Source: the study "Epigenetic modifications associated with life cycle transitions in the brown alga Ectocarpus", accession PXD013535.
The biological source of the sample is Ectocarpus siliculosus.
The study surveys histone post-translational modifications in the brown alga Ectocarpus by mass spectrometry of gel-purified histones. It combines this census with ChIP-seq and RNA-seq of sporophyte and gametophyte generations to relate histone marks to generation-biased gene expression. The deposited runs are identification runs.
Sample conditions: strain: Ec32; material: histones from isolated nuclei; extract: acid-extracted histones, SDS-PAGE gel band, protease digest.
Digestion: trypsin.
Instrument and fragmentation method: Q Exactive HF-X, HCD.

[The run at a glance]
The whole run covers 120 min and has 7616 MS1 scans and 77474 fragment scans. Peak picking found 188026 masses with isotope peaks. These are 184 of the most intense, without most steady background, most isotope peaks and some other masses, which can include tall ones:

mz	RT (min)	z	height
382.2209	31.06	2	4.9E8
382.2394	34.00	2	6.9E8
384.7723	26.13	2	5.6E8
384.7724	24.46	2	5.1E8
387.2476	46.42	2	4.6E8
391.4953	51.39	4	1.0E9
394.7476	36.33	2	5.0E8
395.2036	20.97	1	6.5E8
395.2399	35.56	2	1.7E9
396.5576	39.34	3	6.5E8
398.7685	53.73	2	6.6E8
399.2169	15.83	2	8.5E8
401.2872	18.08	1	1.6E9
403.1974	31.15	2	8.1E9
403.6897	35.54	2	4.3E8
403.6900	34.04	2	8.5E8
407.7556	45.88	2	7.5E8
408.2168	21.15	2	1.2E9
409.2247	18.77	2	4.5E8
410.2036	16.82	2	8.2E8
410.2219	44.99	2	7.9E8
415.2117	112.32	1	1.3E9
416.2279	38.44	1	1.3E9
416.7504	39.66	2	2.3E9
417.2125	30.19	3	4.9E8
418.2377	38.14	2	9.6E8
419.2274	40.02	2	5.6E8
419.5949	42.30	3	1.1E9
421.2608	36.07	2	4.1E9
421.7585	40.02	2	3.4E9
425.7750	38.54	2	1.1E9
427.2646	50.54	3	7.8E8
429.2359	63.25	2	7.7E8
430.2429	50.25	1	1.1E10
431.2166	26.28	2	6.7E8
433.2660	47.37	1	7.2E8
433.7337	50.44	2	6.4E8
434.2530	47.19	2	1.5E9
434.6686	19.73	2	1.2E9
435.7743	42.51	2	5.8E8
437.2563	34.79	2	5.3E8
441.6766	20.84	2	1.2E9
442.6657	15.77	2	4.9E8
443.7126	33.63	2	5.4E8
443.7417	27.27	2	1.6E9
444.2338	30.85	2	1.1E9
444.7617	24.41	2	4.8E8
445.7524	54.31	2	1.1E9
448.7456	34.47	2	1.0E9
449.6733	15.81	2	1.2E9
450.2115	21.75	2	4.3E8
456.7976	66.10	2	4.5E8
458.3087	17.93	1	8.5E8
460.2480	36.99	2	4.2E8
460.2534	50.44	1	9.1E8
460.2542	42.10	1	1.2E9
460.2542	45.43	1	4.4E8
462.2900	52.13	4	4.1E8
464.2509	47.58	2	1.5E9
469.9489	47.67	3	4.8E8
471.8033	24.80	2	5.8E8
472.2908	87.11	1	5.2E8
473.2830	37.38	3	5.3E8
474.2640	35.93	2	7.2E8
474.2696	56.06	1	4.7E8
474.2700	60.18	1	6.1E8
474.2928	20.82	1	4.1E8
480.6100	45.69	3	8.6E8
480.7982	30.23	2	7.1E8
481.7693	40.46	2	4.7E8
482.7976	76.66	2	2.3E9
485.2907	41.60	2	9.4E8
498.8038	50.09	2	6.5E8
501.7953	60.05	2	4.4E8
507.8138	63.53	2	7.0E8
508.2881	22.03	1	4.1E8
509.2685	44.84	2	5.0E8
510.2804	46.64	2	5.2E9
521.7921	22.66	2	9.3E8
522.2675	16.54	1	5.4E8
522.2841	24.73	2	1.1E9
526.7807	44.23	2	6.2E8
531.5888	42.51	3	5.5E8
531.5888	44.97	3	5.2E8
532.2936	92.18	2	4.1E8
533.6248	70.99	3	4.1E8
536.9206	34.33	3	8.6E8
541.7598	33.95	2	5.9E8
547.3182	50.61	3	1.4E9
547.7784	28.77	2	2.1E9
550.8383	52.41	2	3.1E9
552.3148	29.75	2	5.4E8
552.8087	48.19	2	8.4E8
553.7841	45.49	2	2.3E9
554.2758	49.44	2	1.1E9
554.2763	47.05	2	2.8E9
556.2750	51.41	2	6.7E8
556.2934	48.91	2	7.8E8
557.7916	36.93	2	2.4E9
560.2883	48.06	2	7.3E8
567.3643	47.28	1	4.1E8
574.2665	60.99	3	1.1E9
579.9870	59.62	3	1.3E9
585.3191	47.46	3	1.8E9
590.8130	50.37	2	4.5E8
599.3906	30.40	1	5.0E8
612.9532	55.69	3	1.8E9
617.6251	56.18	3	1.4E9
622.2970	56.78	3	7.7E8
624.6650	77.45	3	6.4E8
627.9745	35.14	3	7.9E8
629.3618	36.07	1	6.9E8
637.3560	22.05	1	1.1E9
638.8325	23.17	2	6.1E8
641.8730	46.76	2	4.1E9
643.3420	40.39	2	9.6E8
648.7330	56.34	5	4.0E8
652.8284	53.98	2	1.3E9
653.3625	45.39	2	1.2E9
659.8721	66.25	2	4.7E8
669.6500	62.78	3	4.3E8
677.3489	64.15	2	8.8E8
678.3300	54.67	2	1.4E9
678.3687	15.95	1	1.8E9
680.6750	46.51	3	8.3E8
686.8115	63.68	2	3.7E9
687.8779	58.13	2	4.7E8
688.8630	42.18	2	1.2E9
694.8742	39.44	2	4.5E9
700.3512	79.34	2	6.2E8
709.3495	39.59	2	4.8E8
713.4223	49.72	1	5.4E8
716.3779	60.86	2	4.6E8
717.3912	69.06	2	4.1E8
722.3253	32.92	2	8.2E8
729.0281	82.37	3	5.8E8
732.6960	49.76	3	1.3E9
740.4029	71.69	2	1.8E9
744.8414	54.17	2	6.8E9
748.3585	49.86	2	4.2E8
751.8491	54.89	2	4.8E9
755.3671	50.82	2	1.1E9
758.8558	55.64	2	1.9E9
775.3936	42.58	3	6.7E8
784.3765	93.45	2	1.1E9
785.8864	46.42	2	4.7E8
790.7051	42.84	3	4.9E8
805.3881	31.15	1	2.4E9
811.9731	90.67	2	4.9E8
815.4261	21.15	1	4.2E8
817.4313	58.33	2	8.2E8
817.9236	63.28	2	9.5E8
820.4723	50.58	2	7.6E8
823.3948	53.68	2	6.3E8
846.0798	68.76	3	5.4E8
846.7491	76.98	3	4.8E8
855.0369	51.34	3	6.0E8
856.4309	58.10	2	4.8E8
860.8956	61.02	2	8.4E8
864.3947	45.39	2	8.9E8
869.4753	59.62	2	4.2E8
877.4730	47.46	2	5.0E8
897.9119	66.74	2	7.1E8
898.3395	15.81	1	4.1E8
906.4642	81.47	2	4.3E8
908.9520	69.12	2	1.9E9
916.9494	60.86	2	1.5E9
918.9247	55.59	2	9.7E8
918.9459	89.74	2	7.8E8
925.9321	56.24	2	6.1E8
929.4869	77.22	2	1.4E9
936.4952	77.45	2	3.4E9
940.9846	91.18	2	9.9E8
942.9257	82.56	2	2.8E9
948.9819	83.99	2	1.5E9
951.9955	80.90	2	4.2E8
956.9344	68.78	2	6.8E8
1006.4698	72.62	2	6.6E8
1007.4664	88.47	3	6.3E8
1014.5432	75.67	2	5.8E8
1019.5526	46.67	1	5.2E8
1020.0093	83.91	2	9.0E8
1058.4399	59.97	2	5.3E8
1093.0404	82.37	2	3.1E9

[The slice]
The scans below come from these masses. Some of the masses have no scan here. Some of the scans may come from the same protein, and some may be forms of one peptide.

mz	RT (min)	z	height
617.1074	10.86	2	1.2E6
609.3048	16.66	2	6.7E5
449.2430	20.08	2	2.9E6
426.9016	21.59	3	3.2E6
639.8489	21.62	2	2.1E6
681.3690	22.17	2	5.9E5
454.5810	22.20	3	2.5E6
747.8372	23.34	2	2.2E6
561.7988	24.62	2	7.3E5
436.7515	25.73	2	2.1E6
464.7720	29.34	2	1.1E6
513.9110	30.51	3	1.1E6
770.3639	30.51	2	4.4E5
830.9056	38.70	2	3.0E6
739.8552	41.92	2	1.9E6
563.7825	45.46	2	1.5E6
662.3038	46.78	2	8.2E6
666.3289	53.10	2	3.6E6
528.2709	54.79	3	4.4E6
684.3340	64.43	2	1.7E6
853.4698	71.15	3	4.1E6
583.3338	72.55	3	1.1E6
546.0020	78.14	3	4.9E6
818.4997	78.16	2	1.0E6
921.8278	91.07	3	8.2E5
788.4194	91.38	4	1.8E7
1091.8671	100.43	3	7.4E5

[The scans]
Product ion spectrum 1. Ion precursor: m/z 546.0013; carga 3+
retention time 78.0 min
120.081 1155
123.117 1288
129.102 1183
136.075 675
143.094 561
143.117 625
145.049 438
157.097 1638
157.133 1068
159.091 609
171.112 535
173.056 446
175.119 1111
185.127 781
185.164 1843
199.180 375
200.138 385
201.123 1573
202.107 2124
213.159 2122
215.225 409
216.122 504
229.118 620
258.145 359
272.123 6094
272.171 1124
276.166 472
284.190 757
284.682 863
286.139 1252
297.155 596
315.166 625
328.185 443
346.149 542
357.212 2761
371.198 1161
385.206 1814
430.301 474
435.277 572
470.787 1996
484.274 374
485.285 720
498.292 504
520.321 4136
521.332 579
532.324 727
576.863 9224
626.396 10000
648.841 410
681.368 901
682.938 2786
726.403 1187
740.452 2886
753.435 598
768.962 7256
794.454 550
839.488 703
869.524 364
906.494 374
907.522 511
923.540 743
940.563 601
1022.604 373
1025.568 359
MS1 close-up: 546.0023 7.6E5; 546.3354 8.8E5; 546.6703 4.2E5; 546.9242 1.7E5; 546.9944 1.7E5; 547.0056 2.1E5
Assignments: 129.102 = a2; 143.117 = int(VA-CO); 157.097 = b2; 171.112 = int(VA); 175.119 = y1; 185.164 = int(IV-CO); 201.123 = int(DI-CO); 213.159 = int(IV); 229.118 = int(DI); 272.123 = b3; 272.171 = y2; 286.139 = int(GDI); 328.185 = int(DIV); 357.212 = a4; 385.206 = b4; 470.787 = y8++; 484.274 = b5; 520.321 = y9++; 576.863 = y10++; 626.396 = y11++; 682.938 = y12++; 740.452 = y13++; 753.435 = y6-NH3; 768.962 = y14++; 869.524 = y7; 923.540 = y8-NH3; 940.563 = y8; 1022.604 = y9-NH3
Call: VGDIVLVAVQTLRPR (99%)
From: Ribosomal protein L14 (rpl14, E6ZER3)
Probably co-isolated: GDGIAEAWLGHPIFR/3 at m/z 546.95, with 173.056 = b2; 532.324 = y4; 726.403 = y6; 839.488 = y7; 1025.568 = y8

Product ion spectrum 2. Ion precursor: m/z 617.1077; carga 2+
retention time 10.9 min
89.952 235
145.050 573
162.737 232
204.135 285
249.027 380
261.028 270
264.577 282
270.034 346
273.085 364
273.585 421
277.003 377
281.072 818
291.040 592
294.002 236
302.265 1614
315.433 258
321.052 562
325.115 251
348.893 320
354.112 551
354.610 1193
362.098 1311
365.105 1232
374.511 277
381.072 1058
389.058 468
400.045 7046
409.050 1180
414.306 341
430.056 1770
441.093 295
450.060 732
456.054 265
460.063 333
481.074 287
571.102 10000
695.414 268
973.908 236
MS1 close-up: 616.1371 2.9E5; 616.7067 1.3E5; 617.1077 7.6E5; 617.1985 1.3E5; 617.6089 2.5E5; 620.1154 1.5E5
Assignments: -
Call: no confident match

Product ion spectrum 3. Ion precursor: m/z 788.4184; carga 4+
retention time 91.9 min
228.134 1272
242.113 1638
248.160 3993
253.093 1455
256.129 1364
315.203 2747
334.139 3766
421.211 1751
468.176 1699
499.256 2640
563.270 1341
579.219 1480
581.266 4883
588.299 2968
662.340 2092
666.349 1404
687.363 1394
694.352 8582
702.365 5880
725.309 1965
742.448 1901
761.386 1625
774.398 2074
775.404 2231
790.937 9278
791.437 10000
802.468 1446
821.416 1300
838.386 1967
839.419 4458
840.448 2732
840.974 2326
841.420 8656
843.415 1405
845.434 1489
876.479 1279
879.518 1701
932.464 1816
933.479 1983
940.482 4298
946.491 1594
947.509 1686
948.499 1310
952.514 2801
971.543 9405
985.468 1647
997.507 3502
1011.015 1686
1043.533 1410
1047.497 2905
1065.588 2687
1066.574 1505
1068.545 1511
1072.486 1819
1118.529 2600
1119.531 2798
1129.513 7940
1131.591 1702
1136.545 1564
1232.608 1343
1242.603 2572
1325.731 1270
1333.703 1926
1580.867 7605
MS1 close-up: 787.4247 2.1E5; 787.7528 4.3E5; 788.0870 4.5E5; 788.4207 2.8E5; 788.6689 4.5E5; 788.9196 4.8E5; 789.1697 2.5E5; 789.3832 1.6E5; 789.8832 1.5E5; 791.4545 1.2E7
Assignments: 228.134 = int(VGA); 248.160 = y2; 253.093 = b2; 256.129 = int(PSA); 421.211 = b7++; 468.176 = b4; 499.256 = b9++; 581.266 = b5; 694.352 = b6; 702.365 = y6; 790.937 = y14++; 791.437 = y14++ isotope; 821.416 = y7-H2O; 839.419 = y7; 841.420 = b7; 940.482 = b8; 952.514 = y8; 997.507 = b9; 1043.533 = b21++; 1065.588 = y9; 1068.545 = b10; 1325.731 = y11; 1333.703 = y26-NH3++; 1580.867 = y14
Call: DHSQLIFVGAGSSTAVPSAFLLLHPELDTK (99%)
From: Metallo-beta-lactamase domain-containing protein (Esi_0058_0122, D7G4W1)
Probably co-isolated: MEKPLYALLALADSASVGTDPAK/3 at m/z 787.75, with 315.203 = y3; 588.299 = y6; 687.363 = y7; 774.398 = y8; 845.434 = y9; 932.464 = y10; 1047.497 = y11; 1118.529 = y12

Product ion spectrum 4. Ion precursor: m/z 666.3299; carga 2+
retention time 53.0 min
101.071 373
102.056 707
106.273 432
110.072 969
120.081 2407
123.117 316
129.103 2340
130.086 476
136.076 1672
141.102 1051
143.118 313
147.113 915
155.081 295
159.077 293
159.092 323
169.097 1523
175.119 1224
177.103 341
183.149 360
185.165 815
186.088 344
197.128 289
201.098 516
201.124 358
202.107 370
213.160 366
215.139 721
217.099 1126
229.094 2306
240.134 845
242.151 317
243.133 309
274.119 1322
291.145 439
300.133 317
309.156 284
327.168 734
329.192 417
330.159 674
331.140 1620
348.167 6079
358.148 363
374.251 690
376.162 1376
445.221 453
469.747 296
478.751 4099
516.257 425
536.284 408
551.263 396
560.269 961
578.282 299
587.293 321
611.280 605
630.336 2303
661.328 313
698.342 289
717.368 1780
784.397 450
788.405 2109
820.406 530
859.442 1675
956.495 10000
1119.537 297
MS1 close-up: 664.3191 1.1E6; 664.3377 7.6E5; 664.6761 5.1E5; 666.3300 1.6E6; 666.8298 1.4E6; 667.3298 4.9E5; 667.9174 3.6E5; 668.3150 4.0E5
Assignments: 120.081 = imm(F); 141.102 = int(PA-CO); 155.081 = int(PG); 159.077 = int(AS); 169.097 = int(PA); 175.119 = y1; 201.098 = a4; 229.094 = b4; 240.134 = int(PAA); 327.168 = int(PAAS); 329.192 = y3; 348.167 = a5; 358.148 = b5-H2O; 376.162 = b5; 469.747 = y10-H2O++; 478.751 = y10++; 516.257 = y5-NH3; 630.336 = y6; 717.368 = y7; 788.405 = y8; 859.442 = y9; 956.495 = y10
Call: GGGGFPAASPGFGPR (99%)
From: Novel cap binding protein nCBP (nCBP, D8LBW9)

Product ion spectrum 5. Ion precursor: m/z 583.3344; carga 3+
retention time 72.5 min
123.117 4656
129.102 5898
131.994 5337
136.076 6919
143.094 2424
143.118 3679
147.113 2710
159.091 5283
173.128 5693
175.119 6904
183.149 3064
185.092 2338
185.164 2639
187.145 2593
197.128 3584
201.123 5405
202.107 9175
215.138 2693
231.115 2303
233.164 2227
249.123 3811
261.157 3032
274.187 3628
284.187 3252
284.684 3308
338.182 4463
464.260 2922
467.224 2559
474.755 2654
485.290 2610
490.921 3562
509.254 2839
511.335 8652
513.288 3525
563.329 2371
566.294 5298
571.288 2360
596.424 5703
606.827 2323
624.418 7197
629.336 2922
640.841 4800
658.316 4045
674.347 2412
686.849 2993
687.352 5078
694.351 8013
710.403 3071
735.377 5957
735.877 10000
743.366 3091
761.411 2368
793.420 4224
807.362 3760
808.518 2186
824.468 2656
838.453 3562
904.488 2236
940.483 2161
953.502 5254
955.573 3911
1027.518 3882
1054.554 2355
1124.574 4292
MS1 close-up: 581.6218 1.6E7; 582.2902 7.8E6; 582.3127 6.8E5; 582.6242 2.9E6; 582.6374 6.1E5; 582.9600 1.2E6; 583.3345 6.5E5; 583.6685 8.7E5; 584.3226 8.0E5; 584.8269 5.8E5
Assignments: 136.076 = imm(Y); 175.119 = y1; 338.182 = y2; 467.224 = y3; 511.335 = b4; 566.294 = y4; 596.424 = a5; 624.418 = b5; 694.351 = y5; 793.420 = y6; 940.483 = y7; 955.573 = b8; 1027.518 = y8; 1124.574 = y9
Call: RLLQIPSFVQVEYR (99%)
From: Novel cap binding protein nCBP (nCBP, D8LBW9)

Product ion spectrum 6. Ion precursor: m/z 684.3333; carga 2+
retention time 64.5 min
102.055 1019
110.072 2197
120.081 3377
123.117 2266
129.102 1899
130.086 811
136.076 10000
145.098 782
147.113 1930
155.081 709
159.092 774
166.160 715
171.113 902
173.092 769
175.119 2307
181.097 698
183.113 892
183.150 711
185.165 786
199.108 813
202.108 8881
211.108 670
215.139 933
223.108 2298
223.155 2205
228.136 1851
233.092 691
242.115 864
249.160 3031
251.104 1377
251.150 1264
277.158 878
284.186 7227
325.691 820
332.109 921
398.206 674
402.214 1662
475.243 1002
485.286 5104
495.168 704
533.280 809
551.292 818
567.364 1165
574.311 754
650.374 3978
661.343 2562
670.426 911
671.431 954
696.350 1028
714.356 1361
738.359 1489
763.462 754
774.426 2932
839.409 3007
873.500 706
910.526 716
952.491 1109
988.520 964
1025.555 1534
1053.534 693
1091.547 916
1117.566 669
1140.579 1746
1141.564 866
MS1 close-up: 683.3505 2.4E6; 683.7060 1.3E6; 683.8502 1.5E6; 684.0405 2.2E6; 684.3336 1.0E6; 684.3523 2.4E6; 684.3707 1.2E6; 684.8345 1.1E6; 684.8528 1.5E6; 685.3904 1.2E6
Assignments: 102.055 = imm(E); 136.076 = imm(Y); 159.092 = imm(W); 175.119 = y1; 223.108 = a2; 233.092 = b2-H2O; 251.104 = b2; 332.109 = int(SED); 475.243 = y3; 495.168 = b4; 574.311 = y4; 661.343 = y5; 774.426 = y6; 873.500 = y7; 988.520 = y8; 1117.566 = y9
Call: YSEDVISVWNR (99%)
From: Novel cap binding protein nCBP (nCBP, D8LBW9)
Probably co-isolated: HIQATYPTLNFLPHQLR/3 at m/z 683.71, with 251.150 = b2; 551.292 = b5; 650.374 = y5; 714.356 = b6; 763.462 = y6; 910.526 = y7

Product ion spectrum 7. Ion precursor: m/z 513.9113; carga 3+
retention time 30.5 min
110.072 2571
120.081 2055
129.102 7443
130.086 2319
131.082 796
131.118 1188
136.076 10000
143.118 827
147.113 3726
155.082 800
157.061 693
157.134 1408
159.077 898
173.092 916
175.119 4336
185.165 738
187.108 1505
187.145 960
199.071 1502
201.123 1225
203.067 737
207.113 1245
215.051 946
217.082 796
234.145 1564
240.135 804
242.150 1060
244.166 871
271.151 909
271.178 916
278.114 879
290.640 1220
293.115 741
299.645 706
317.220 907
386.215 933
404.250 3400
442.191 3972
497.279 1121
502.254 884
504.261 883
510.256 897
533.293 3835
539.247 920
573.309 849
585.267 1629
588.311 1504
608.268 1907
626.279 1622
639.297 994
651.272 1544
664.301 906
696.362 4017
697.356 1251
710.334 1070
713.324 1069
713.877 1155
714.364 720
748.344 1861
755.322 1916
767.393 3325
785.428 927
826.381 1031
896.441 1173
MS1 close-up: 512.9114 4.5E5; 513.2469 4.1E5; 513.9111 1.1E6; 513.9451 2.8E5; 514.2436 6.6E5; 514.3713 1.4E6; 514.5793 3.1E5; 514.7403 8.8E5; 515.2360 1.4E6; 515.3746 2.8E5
Assignments: 129.102 = y1-H2O; 130.086 = y1-NH3; 136.076 = imm(Y); 147.113 = y1; 173.092 = b3++; 199.071 = b2-H2O; 217.082 = b2; 293.115 = int(YE); 317.220 = y3; 404.250 = y4; 442.191 = b4-H2O; 533.293 = y5; 539.247 = b5-H2O; 626.279 = b6-H2O; 696.362 = y6; 755.322 = b7-H2O; 767.393 = y7; 896.441 = y8
Call: ESKDPSEAYESGIK (99%)
From: Novel cap binding protein nCBP (nCBP, D8LBW9)

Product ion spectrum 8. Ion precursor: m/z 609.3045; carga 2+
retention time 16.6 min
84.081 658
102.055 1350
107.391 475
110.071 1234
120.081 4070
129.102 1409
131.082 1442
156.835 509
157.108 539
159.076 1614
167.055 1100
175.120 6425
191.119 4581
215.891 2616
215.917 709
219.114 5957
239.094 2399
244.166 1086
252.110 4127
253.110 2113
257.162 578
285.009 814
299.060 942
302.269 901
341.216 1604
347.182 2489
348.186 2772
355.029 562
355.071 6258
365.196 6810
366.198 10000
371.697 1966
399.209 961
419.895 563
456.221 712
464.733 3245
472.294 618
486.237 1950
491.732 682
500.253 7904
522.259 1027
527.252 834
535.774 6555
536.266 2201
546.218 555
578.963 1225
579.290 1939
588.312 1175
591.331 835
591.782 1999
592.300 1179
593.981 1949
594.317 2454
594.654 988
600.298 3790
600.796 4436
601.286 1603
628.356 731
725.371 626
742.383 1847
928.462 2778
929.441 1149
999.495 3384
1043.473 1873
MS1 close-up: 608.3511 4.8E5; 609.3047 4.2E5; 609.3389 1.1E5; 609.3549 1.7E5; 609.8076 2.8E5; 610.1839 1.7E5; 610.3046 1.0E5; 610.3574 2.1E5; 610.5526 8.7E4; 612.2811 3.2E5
Assignments: -
Call: no peptide assigned

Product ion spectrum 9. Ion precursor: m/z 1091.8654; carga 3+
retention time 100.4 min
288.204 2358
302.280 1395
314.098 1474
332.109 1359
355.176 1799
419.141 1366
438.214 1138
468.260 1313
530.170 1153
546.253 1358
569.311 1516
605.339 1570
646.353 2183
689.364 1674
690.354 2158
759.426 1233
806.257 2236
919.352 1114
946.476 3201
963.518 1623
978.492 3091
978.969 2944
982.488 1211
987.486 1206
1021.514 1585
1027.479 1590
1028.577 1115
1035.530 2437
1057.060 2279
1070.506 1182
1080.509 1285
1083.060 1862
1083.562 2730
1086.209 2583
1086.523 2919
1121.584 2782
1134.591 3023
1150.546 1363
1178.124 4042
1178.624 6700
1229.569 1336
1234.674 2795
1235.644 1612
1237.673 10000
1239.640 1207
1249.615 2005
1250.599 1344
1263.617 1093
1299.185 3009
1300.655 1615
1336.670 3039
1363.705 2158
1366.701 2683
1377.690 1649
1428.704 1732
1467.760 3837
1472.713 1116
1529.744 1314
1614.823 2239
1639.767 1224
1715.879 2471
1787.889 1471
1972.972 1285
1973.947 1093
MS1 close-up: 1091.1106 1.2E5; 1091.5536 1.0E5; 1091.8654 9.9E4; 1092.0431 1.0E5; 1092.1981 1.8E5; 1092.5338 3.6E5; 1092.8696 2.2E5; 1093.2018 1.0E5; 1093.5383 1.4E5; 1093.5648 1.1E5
Assignments: -
Call: none found

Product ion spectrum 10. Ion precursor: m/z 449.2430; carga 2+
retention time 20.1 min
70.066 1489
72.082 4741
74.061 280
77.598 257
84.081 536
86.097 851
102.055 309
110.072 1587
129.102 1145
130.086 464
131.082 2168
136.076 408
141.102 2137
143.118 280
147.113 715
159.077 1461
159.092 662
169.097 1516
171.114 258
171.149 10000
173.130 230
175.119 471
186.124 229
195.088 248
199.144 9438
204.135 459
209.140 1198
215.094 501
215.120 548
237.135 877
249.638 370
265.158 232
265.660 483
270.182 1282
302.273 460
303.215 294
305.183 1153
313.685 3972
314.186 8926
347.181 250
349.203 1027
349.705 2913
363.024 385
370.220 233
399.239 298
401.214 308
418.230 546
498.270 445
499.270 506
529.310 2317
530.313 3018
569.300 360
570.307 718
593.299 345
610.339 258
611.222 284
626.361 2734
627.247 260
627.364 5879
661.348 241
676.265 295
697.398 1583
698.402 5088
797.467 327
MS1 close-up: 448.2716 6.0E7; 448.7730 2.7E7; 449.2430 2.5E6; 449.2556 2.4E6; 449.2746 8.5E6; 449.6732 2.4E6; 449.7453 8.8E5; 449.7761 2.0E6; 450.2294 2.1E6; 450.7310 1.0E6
Assignments: 72.082 = imm(V); 74.061 = imm(T); 84.081 = imm(K-NH3); 86.097 = imm(L/I); 110.072 = imm(H); 129.102 = y1-H2O; 130.086 = y1-NH3; 147.113 = y1; 186.124 = y2-H2O; 204.135 = y2; 209.140 = a2; 237.135 = b2; 305.183 = y3; 347.181 = b3-H2O; 593.299 = b5; 661.348 = y6
Call: HVQIDTGK (90%)
From: Metallo-beta-lactamase domain-containing protein (Esi_0058_0122, D7G4W1)
Probably co-isolated: VVAPPERK/2 at m/z 448.27, with 199.144 = b2; 270.182 = b3; 303.215 = y2; 529.310 = y4; 626.361 = y5; 697.398 = y6

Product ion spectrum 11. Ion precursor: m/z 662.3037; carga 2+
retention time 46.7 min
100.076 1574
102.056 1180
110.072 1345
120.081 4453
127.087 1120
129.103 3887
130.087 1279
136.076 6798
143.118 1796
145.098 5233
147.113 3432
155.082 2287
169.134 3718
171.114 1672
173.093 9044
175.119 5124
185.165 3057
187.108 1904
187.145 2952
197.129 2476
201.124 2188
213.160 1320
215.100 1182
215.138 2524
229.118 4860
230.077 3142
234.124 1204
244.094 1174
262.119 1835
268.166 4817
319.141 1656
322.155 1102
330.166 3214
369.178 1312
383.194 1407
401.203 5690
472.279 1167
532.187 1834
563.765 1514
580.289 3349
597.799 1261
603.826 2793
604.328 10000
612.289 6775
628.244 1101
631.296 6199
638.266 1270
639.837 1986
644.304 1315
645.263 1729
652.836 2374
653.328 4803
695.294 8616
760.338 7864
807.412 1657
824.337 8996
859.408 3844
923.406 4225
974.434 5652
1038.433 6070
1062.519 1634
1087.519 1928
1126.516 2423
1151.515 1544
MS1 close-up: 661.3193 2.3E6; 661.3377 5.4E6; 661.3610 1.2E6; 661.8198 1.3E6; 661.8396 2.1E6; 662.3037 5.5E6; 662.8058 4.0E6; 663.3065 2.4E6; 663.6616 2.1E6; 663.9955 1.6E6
Assignments: -
Call: no confident match

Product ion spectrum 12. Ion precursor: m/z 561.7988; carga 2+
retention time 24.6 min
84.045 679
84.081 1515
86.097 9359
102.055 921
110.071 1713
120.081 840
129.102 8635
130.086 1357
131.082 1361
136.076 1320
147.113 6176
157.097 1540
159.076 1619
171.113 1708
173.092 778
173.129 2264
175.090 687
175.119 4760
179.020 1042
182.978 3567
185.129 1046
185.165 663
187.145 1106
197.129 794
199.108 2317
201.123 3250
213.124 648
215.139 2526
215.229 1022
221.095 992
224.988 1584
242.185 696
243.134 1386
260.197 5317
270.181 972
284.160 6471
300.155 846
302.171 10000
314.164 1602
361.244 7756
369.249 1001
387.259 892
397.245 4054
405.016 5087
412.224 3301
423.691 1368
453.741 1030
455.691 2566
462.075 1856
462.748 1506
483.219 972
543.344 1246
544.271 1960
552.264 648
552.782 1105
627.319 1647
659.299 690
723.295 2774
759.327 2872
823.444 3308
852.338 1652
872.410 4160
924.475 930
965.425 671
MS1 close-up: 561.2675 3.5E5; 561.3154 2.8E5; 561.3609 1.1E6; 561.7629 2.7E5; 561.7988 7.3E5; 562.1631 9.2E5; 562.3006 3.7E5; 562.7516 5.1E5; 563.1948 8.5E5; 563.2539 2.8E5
Assignments: 84.045 = imm(E-H2O); 102.055 = imm(E); 110.071 = imm(H); 171.113 = a2; 175.119 = y1; 199.108 = b2; 300.155 = b3; 314.164 = y5++; 412.224 = y7++; 453.741 = y8-H2O++; 462.748 = y8++; 627.319 = y5; 823.444 = y7
Call: TPTPVHVSER (90%)
From: Metallo-beta-lactamase domain-containing protein (Esi_0058_0122, D7G4W1)

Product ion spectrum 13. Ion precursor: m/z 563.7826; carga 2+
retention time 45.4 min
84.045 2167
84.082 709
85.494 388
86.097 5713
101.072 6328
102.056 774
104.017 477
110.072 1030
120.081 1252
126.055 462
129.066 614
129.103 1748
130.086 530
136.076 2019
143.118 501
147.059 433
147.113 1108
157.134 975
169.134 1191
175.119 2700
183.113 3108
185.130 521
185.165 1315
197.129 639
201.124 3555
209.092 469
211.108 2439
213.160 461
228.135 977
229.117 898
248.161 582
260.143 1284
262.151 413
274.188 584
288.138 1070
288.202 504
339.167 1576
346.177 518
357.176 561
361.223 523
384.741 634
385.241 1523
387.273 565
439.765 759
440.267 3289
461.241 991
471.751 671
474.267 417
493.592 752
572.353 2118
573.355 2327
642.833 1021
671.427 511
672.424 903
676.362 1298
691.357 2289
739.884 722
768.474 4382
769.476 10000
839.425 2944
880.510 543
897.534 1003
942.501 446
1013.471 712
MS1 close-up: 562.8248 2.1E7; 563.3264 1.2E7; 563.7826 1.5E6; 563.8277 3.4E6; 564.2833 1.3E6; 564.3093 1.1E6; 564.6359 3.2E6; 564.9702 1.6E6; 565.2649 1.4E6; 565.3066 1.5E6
Assignments: 86.097 = imm(L/I); 136.076 = imm(Y); 175.119 = y1; 260.143 = a2; 262.151 = y2; 288.138 = b2; 361.223 = y3; 676.362 = y6; 839.425 = y7; 1013.471 = y8
Call: IC(+71.04)YISDVSR (75%); alternatively anything else (25%)
From: Metallo-beta-lactamase domain-containing protein (Esi_0058_0122, D7G4W1), if the peptide is right

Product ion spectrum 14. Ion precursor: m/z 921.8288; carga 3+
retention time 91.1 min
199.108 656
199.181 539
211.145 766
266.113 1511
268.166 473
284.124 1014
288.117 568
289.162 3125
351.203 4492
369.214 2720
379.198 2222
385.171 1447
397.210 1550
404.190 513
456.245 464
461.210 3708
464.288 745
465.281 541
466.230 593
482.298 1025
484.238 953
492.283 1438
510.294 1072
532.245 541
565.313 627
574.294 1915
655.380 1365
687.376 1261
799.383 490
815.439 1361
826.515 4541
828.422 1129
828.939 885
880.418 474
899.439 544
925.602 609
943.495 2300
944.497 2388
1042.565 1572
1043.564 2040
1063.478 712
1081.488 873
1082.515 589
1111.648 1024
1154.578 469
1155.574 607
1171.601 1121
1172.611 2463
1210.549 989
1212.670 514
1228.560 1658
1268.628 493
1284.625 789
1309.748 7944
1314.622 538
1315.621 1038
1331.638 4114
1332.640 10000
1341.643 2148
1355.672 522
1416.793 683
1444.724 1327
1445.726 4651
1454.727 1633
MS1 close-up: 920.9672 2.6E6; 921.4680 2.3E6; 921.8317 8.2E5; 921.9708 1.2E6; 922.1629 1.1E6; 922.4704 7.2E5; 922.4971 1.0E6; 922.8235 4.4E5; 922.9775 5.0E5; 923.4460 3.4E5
Assignments: 288.117 = int(TGE); 369.214 = int(IPTG); 385.171 = int(PTGE); 484.238 = int(PTGEV); 532.245 = b10-H2O++; 565.313 = b5; 655.380 = y12++; 826.515 = y7; 1063.478 = b10-H2O; 1081.488 = b10; 1111.648 = y10; 1210.549 = b11-H2O; 1228.560 = b11; 1309.748 = y12; 1341.643 = b12; 1454.727 = b13
Call: TNHLVANEDSFLIPTGEVPLTNLLR (90%)
From: Serine--tRNA ligase (Esi_0007_0157, D8LRT5)
Probably co-isolated: EGPIIC(+57.02)EVQQLLGDNR/2 at m/z 920.97, with 284.124 = b3; 289.162 = y2; 397.210 = b4; 404.190 = y3; 461.210 = y4; 510.294 = b5; 574.294 = y5; 687.376 = y6; 815.439 = y7; 943.495 = y8; 1042.565 = y9; 1171.601 = y10; 1331.638 = y11; 1444.724 = y12

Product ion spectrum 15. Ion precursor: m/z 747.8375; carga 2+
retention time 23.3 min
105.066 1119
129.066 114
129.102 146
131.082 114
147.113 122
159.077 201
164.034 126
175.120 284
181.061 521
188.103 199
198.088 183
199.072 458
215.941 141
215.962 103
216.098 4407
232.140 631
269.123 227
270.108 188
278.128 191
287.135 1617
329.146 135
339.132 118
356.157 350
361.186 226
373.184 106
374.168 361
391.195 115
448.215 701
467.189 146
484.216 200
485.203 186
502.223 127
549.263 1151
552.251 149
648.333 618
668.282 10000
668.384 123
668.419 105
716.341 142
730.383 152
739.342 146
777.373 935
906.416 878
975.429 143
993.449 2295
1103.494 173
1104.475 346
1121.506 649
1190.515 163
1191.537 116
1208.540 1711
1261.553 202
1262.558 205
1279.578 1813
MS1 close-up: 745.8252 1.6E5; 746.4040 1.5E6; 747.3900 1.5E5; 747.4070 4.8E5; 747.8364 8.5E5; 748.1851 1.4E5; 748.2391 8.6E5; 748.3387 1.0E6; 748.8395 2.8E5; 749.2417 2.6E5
Assignments: 131.082 = int(AS-CO); 159.077 = int(AS); 175.120 = y1; 188.103 = a2; 198.088 = b2-H2O; 199.072 = b2-NH3; 216.098 = b2; 232.140 = y2; 269.123 = b3-H2O; 270.108 = b3-NH3; 287.135 = b3; 356.157 = b4-H2O; 361.186 = y3; 374.168 = b4; 448.215 = y4; 484.216 = b5-H2O; 485.203 = b5-NH3; 502.223 = b5; 549.263 = y5; 552.251 = y10-H2O++; 648.333 = y6; 777.373 = y7; 906.416 = y8; 993.449 = y9; 1103.494 = y10-H2O; 1104.475 = y10-NH3; 1121.506 = y10; 1208.540 = y11; 1262.558 = y12-NH3; 1279.578 = y12
Call: SQASQSEEVTSEGR (99%)
From: Metallo-beta-lactamase domain-containing protein (Esi_0058_0122, D7G4W1)

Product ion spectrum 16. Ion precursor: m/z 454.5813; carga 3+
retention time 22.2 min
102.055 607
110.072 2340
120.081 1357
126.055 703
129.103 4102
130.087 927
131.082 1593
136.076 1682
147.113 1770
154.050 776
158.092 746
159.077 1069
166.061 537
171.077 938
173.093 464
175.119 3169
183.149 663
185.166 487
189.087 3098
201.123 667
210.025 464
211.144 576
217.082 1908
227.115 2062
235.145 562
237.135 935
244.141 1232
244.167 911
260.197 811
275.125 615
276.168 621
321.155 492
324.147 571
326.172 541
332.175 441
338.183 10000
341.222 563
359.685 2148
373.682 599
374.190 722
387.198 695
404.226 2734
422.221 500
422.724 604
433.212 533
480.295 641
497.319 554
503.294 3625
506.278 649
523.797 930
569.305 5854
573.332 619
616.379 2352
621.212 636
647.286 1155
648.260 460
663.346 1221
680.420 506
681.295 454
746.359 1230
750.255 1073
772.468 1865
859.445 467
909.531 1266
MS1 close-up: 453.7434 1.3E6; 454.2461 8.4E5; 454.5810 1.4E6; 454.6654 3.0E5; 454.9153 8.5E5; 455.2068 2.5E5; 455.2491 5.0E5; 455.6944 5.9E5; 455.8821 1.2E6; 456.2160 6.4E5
Assignments: 102.055 = imm(E); 110.072 = imm(H); 158.092 = y1-NH3; 175.119 = y1; 189.087 = a2; 217.082 = b2; 276.168 = y2; 324.147 = b6++; 341.222 = int(IVQ); 373.682 = b7++; 387.198 = y3-NH3; 404.226 = y3; 503.294 = y4; 523.797 = y9++; 573.332 = y10++; 616.379 = y5; 647.286 = b6; 746.359 = b7; 772.468 = y7; 859.445 = b8; 909.531 = y8
Call: SEVHHGVIVQTR (99%)
From: Ribosomal protein L14 (rpl14, E6ZER3)

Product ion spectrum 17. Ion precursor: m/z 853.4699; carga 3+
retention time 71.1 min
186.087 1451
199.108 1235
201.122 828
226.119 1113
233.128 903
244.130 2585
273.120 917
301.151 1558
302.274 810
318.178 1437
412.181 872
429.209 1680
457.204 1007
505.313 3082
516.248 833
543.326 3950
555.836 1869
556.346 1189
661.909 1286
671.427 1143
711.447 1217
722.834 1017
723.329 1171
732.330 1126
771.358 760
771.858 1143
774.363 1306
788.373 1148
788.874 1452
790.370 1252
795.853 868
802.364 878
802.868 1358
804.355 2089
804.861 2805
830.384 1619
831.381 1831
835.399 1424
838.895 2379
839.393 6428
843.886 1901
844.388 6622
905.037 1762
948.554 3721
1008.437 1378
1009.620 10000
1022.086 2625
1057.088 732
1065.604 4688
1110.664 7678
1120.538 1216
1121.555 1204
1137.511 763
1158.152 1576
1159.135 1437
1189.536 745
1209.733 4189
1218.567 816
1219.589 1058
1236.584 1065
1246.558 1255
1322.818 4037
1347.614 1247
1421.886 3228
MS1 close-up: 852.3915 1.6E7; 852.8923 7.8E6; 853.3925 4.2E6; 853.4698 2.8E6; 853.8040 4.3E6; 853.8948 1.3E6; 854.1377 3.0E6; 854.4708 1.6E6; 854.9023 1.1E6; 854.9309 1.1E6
Assignments: 186.087 = int(GQ); 199.108 = int(TP); 201.122 = int(VT); 226.119 = b3-H2O; 244.130 = b3; 273.120 = int(GQS); 301.151 = b4; 412.181 = b5-NH3; 429.209 = b5; 505.313 = y9++; 516.248 = b6; 543.326 = y5; 555.836 = y10++; 661.909 = y12++; 671.427 = y6; 711.447 = y13++; 732.330 = b8-H2O; 905.037 = y17++; 948.554 = y18++; 1009.620 = y9; 1022.086 = y19++; 1065.604 = y20++; 1110.664 = y10; 1137.511 = b12; 1158.152 = y22++; 1209.733 = y11; 1218.567 = b13-H2O; 1236.584 = b13; 1322.818 = y12; 1421.886 = y13
Call: SGVGQSFSSNSVVLVTPQLKPLGTR (99%)
From: Ribosomal protein L14 (rpl14, E6ZER3)

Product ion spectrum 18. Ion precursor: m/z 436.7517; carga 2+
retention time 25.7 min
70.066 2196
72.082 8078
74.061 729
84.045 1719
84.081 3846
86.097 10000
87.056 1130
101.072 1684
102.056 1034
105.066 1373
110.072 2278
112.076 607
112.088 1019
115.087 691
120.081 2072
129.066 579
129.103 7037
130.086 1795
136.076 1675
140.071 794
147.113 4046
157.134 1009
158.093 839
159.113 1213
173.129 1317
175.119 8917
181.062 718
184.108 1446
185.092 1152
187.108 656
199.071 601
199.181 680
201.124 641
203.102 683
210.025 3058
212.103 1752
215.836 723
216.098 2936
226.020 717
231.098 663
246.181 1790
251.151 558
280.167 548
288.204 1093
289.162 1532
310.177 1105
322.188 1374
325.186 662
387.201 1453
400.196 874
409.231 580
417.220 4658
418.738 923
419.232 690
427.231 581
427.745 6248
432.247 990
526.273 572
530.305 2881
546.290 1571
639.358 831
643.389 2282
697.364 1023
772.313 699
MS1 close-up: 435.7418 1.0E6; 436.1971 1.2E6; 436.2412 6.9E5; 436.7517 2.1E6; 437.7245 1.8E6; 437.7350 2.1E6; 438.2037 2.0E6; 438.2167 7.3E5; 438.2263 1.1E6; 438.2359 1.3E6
Assignments: 74.061 = imm(T); 84.045 = imm(Q-NH3); 86.097 = imm(L/I); 87.056 = imm(N); 101.072 = a1; 112.088 = imm(R-NH3); 158.093 = y1-NH3; 175.119 = y1; 212.103 = b2-H2O; 289.162 = y2; 325.186 = b3-H2O; 400.196 = y3-NH3; 417.220 = y3; 427.745 = precursor-H2O++; 530.305 = y4; 643.389 = y5
Call: QTLIQNR (99%)
From: Novel cap binding protein nCBP (nCBP, D8LBW9)

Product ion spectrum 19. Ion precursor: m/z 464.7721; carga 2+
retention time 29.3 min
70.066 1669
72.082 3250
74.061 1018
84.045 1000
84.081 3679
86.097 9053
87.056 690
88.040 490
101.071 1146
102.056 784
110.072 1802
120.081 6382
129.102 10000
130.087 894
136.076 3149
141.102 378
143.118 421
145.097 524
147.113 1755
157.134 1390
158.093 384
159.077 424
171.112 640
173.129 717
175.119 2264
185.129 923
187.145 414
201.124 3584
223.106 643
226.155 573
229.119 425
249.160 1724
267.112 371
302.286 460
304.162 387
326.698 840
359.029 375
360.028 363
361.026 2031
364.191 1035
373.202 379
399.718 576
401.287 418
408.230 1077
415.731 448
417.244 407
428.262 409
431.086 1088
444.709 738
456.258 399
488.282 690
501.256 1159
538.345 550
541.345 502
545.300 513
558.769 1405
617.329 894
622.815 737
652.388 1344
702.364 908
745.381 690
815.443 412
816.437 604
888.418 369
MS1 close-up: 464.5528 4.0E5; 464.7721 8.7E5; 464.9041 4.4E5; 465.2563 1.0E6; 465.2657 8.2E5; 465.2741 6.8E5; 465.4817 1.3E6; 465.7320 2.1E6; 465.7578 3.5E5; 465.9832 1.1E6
Assignments: 86.097 = imm(L/I); 87.056 = imm(N); 110.072 = imm(H); 136.076 = imm(Y); 158.093 = y1-NH3; 175.119 = y1; 249.160 = a2; 326.698 = y5++; 399.718 = y6-NH3++; 401.287 = y3; 408.230 = y6++; 456.258 = precursor-NH3++; 538.345 = y4; 652.388 = y5
Call: IYNHILR (98%)
From: Novel cap binding protein nCBP (nCBP, D8LBW9)

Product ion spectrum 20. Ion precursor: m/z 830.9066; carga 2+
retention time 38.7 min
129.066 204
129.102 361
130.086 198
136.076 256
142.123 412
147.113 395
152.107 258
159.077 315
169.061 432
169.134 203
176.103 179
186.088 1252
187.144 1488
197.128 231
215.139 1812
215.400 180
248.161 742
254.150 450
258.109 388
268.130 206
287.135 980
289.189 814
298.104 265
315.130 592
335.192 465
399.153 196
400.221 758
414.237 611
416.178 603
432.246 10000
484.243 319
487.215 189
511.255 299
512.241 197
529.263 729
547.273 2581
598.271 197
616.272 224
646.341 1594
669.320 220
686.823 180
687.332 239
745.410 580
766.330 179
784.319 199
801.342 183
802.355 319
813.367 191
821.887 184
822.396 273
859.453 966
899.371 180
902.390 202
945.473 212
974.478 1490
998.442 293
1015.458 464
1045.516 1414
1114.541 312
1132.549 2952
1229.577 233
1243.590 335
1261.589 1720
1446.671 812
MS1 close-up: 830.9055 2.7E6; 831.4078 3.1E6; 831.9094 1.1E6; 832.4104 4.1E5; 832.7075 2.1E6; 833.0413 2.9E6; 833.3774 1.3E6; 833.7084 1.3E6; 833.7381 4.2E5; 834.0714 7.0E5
Assignments: 129.102 = y1-H2O; 130.086 = y1-NH3; 147.113 = y1; 159.077 = int(TG); 186.088 = int(GQ); 187.144 = a2; 197.128 = b2-H2O; 215.139 = b2; 248.161 = y2; 254.150 = b3-H2O; 258.109 = int(QE); 287.135 = int(TGQ); 315.130 = int(GQE); 335.192 = y3; 400.221 = b4; 414.237 = y4-H2O; 416.178 = int(TGQE); 432.246 = y4; 511.255 = b5-H2O; 512.241 = b5-NH3; 529.263 = b5; 547.273 = y5; 646.341 = y6; 669.320 = b7-H2O; 687.332 = b7; 745.410 = y7; 802.355 = b8; 822.396 = precursor-NH3++; 859.453 = y8; 899.371 = b9-NH3; 974.478 = y9; 998.442 = b10-NH3; 1045.516 = y10; 1114.541 = b11; 1132.549 = y11; 1229.577 = b12; 1243.590 = y12-H2O; 1261.589 = y12; 1446.671 = y14
Call: LTGQESADNVVDPSTK (99%)
From: U2 small nuclear ribonucleoprotein auxiliary factor large subunit (Esi_0108_0016, D7FHF9)

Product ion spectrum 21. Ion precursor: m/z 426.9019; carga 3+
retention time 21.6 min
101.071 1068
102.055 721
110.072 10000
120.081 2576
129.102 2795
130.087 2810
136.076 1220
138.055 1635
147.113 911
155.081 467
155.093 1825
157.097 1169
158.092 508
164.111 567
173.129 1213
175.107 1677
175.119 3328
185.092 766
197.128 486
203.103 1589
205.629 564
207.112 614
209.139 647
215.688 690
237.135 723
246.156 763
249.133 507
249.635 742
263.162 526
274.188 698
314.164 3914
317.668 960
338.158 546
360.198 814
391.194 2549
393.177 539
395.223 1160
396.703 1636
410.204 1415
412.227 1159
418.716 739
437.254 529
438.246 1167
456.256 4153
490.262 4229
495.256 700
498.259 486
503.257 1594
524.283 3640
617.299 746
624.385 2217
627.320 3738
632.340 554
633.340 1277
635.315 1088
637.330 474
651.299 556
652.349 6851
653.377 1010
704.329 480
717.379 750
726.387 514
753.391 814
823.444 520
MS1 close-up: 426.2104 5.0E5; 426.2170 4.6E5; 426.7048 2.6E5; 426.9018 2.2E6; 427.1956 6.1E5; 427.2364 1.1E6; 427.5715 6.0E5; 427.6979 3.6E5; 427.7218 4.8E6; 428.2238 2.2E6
Compared with scan 12, the neutral mass is about 156.10 Da heavier. Shared peaks include that scan's y1, y5, y5++, y7 and y7++. Moved by the same mass: that scan's b3 to 456.256 (b4 here).
Assignments: 102.055 = imm(E); 110.072 = imm(H); 158.092 = y1-NH3; 175.119 = y1; 314.164 = y5++; 391.194 = y3; 395.223 = b7++; 412.227 = y7++; 438.246 = b4-H2O; 456.256 = b4; 490.262 = y4; 627.320 = y5; 726.387 = y6; 823.444 = y7
Call: RTPTPVHVSER (99%)
From: Metallo-beta-lactamase domain-containing protein (Esi_0058_0122, D7G4W1)

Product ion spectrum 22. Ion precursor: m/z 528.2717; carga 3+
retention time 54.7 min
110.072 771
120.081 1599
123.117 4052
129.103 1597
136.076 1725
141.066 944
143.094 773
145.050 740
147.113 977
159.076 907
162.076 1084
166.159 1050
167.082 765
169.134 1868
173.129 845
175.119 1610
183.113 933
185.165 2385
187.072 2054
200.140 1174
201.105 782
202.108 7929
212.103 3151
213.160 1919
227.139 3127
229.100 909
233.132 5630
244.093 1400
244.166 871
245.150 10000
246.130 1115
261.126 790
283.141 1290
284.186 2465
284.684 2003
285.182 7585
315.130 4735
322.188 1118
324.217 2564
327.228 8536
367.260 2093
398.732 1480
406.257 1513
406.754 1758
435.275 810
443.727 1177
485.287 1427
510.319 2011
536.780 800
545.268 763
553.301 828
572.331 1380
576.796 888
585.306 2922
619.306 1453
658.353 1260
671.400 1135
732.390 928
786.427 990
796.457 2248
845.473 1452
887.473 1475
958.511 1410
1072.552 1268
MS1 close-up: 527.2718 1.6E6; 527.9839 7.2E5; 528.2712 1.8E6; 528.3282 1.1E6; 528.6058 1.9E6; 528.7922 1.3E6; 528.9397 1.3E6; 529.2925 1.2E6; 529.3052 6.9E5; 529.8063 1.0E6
Assignments: 110.072 = imm(H); 120.081 = imm(F); 159.076 = a2; 175.119 = y1; 187.072 = b2; 283.141 = int(PNA); 315.130 = b3; 322.188 = y2; 435.275 = y3; 536.780 = y9++; 572.331 = y4; 576.796 = y10-NH3++; 585.306 = y10++; 671.400 = y5; 786.427 = y6; 887.473 = y7; 958.511 = y8; 1072.552 = y9
Call: ADQVPNATDVHLFR (99%)
From: Novel cap binding protein nCBP (nCBP, D8LBW9)

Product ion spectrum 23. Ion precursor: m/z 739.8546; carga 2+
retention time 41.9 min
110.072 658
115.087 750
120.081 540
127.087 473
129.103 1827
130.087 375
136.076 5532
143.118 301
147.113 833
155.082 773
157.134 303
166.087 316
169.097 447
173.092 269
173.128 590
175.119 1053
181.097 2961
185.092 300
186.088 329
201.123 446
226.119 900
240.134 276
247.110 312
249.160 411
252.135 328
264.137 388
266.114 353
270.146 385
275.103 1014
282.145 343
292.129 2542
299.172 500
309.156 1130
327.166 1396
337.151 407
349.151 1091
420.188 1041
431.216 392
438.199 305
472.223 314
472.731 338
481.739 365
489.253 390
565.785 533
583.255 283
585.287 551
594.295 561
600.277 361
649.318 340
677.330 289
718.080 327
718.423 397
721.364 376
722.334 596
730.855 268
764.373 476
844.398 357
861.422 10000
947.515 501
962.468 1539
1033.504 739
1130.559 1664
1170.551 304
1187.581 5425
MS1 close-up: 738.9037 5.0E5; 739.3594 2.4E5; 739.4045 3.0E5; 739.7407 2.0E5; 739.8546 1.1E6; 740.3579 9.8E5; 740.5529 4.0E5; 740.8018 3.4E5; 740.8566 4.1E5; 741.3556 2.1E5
Assignments: 127.087 = int(GP-CO); 136.076 = imm(Y); 155.082 = int(GP); 169.097 = int(PA); 173.092 = int(AT); 175.119 = y1; 185.092 = int(PS); 186.088 = int(QG); 226.119 = int(GPA); 252.135 = int(PAT-H2O); 264.137 = a2; 270.146 = int(PAT); 275.103 = b2-NH3; 292.129 = b2; 327.166 = int(GPAT); 349.151 = b3; 431.216 = y7++; 472.731 = y8-H2O++; 481.739 = y8++; 489.253 = y3; 565.785 = y10++; 585.287 = y11-H2O++; 594.295 = y11++; 600.277 = b6-H2O; 649.318 = y12-H2O++; 677.330 = y5; 730.855 = precursor-H2O++; 764.373 = y6; 844.398 = y7-NH3; 861.422 = y7; 962.468 = y8; 1033.504 = y9; 1130.559 = y10; 1170.551 = y11-NH3; 1187.581 = y11
Call: YQGPATPSSTWQR (99%)
From: U2 small nuclear ribonucleoprotein auxiliary factor large subunit (Esi_0108_0016, D7FHF9)

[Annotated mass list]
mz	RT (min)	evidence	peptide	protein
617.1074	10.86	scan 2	unknown	-
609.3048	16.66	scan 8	unknown	-
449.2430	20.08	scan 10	HVQIDTGK	Metallo-beta-lactamase domain-containing protein (D7G4W1)
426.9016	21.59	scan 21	RTPTPVHVSER	Metallo-beta-lactamase domain-containing protein (D7G4W1)
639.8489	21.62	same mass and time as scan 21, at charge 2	RTPTPVHVSER	Metallo-beta-lactamase domain-containing protein (D7G4W1)
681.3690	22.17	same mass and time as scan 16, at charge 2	SEVHHGVIVQTR	rpl14
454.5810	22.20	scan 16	SEVHHGVIVQTR	rpl14
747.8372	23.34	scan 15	SQASQSEEVTSEGR	Metallo-beta-lactamase domain-containing protein (D7G4W1)
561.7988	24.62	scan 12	TPTPVHVSER	Metallo-beta-lactamase domain-containing protein (D7G4W1)
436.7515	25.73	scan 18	QTLIQNR	nCBP
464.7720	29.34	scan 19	IYNHILR	nCBP
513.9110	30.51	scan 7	ESKDPSEAYESGIK	nCBP
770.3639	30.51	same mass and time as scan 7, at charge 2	ESKDPSEAYESGIK	nCBP
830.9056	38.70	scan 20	LTGQESADNVVDPSTK	U2 small nuclear ribonucleoprotein auxiliary factor large subunit (D7FHF9)
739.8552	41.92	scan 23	YQGPATPSSTWQR	U2 small nuclear ribonucleoprotein auxiliary factor large subunit (D7FHF9)
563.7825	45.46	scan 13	IC(+71.04)YISDVSR (uncertain)	Metallo-beta-lactamase domain-containing protein (D7G4W1), if the peptide is right
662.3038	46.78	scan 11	unknown	-
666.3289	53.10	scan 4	GGGGFPAASPGFGPR	nCBP
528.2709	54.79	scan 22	ADQVPNATDVHLFR	nCBP
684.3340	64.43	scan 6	YSEDVISVWNR	nCBP
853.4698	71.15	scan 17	SGVGQSFSSNSVVLVTPQLKPLGTR	rpl14
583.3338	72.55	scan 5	RLLQIPSFVQVEYR	nCBP
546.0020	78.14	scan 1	VGDIVLVAVQTLRPR	rpl14
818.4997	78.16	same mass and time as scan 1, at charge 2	VGDIVLVAVQTLRPR	rpl14
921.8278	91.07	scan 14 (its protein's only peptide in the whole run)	TNHLVANEDSFLIPTGEVPLTNLLR	Serine--tRNA ligase (D8LRT5) (rests on one peptide)
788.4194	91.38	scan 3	DHSQLIFVGAGSSTAVPSAFLLLHPELDTK	Metallo-beta-lactamase domain-containing protein (D7G4W1)
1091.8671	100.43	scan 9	unknown	-

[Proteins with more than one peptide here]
- Scans 1, 16 and 17: 3 peptides of Ribosomal protein L14 (rpl14, E6ZER3). These scans cover residues 35-49, 61-72 and 79-103 of its 128 residues.
- Scans 3, 10, 12, 15 and 21: 5 peptides of Metallo-beta-lactamase domain-containing protein (Esi_0058_0122, D7G4W1). These scans cover residues 101-130, 237-250, 257-264 and 310-320 of its 494 residues. Scan 13 may belong here too.
- Scans 4, 5, 6, 7, 18, 19 and 22: 7 peptides of Novel cap binding protein nCBP (nCBP, D8LBW9). These scans cover residues 93-99, 112-125, 139-159, 217-227, 244-257 and 273-287 of its 538 residues.
- Scans 20 and 23: 2 peptides of U2 small nuclear ribonucleoprotein auxiliary factor large subunit (Esi_0108_0016, D7FHF9). These scans cover residues 10-38 of its 301 residues.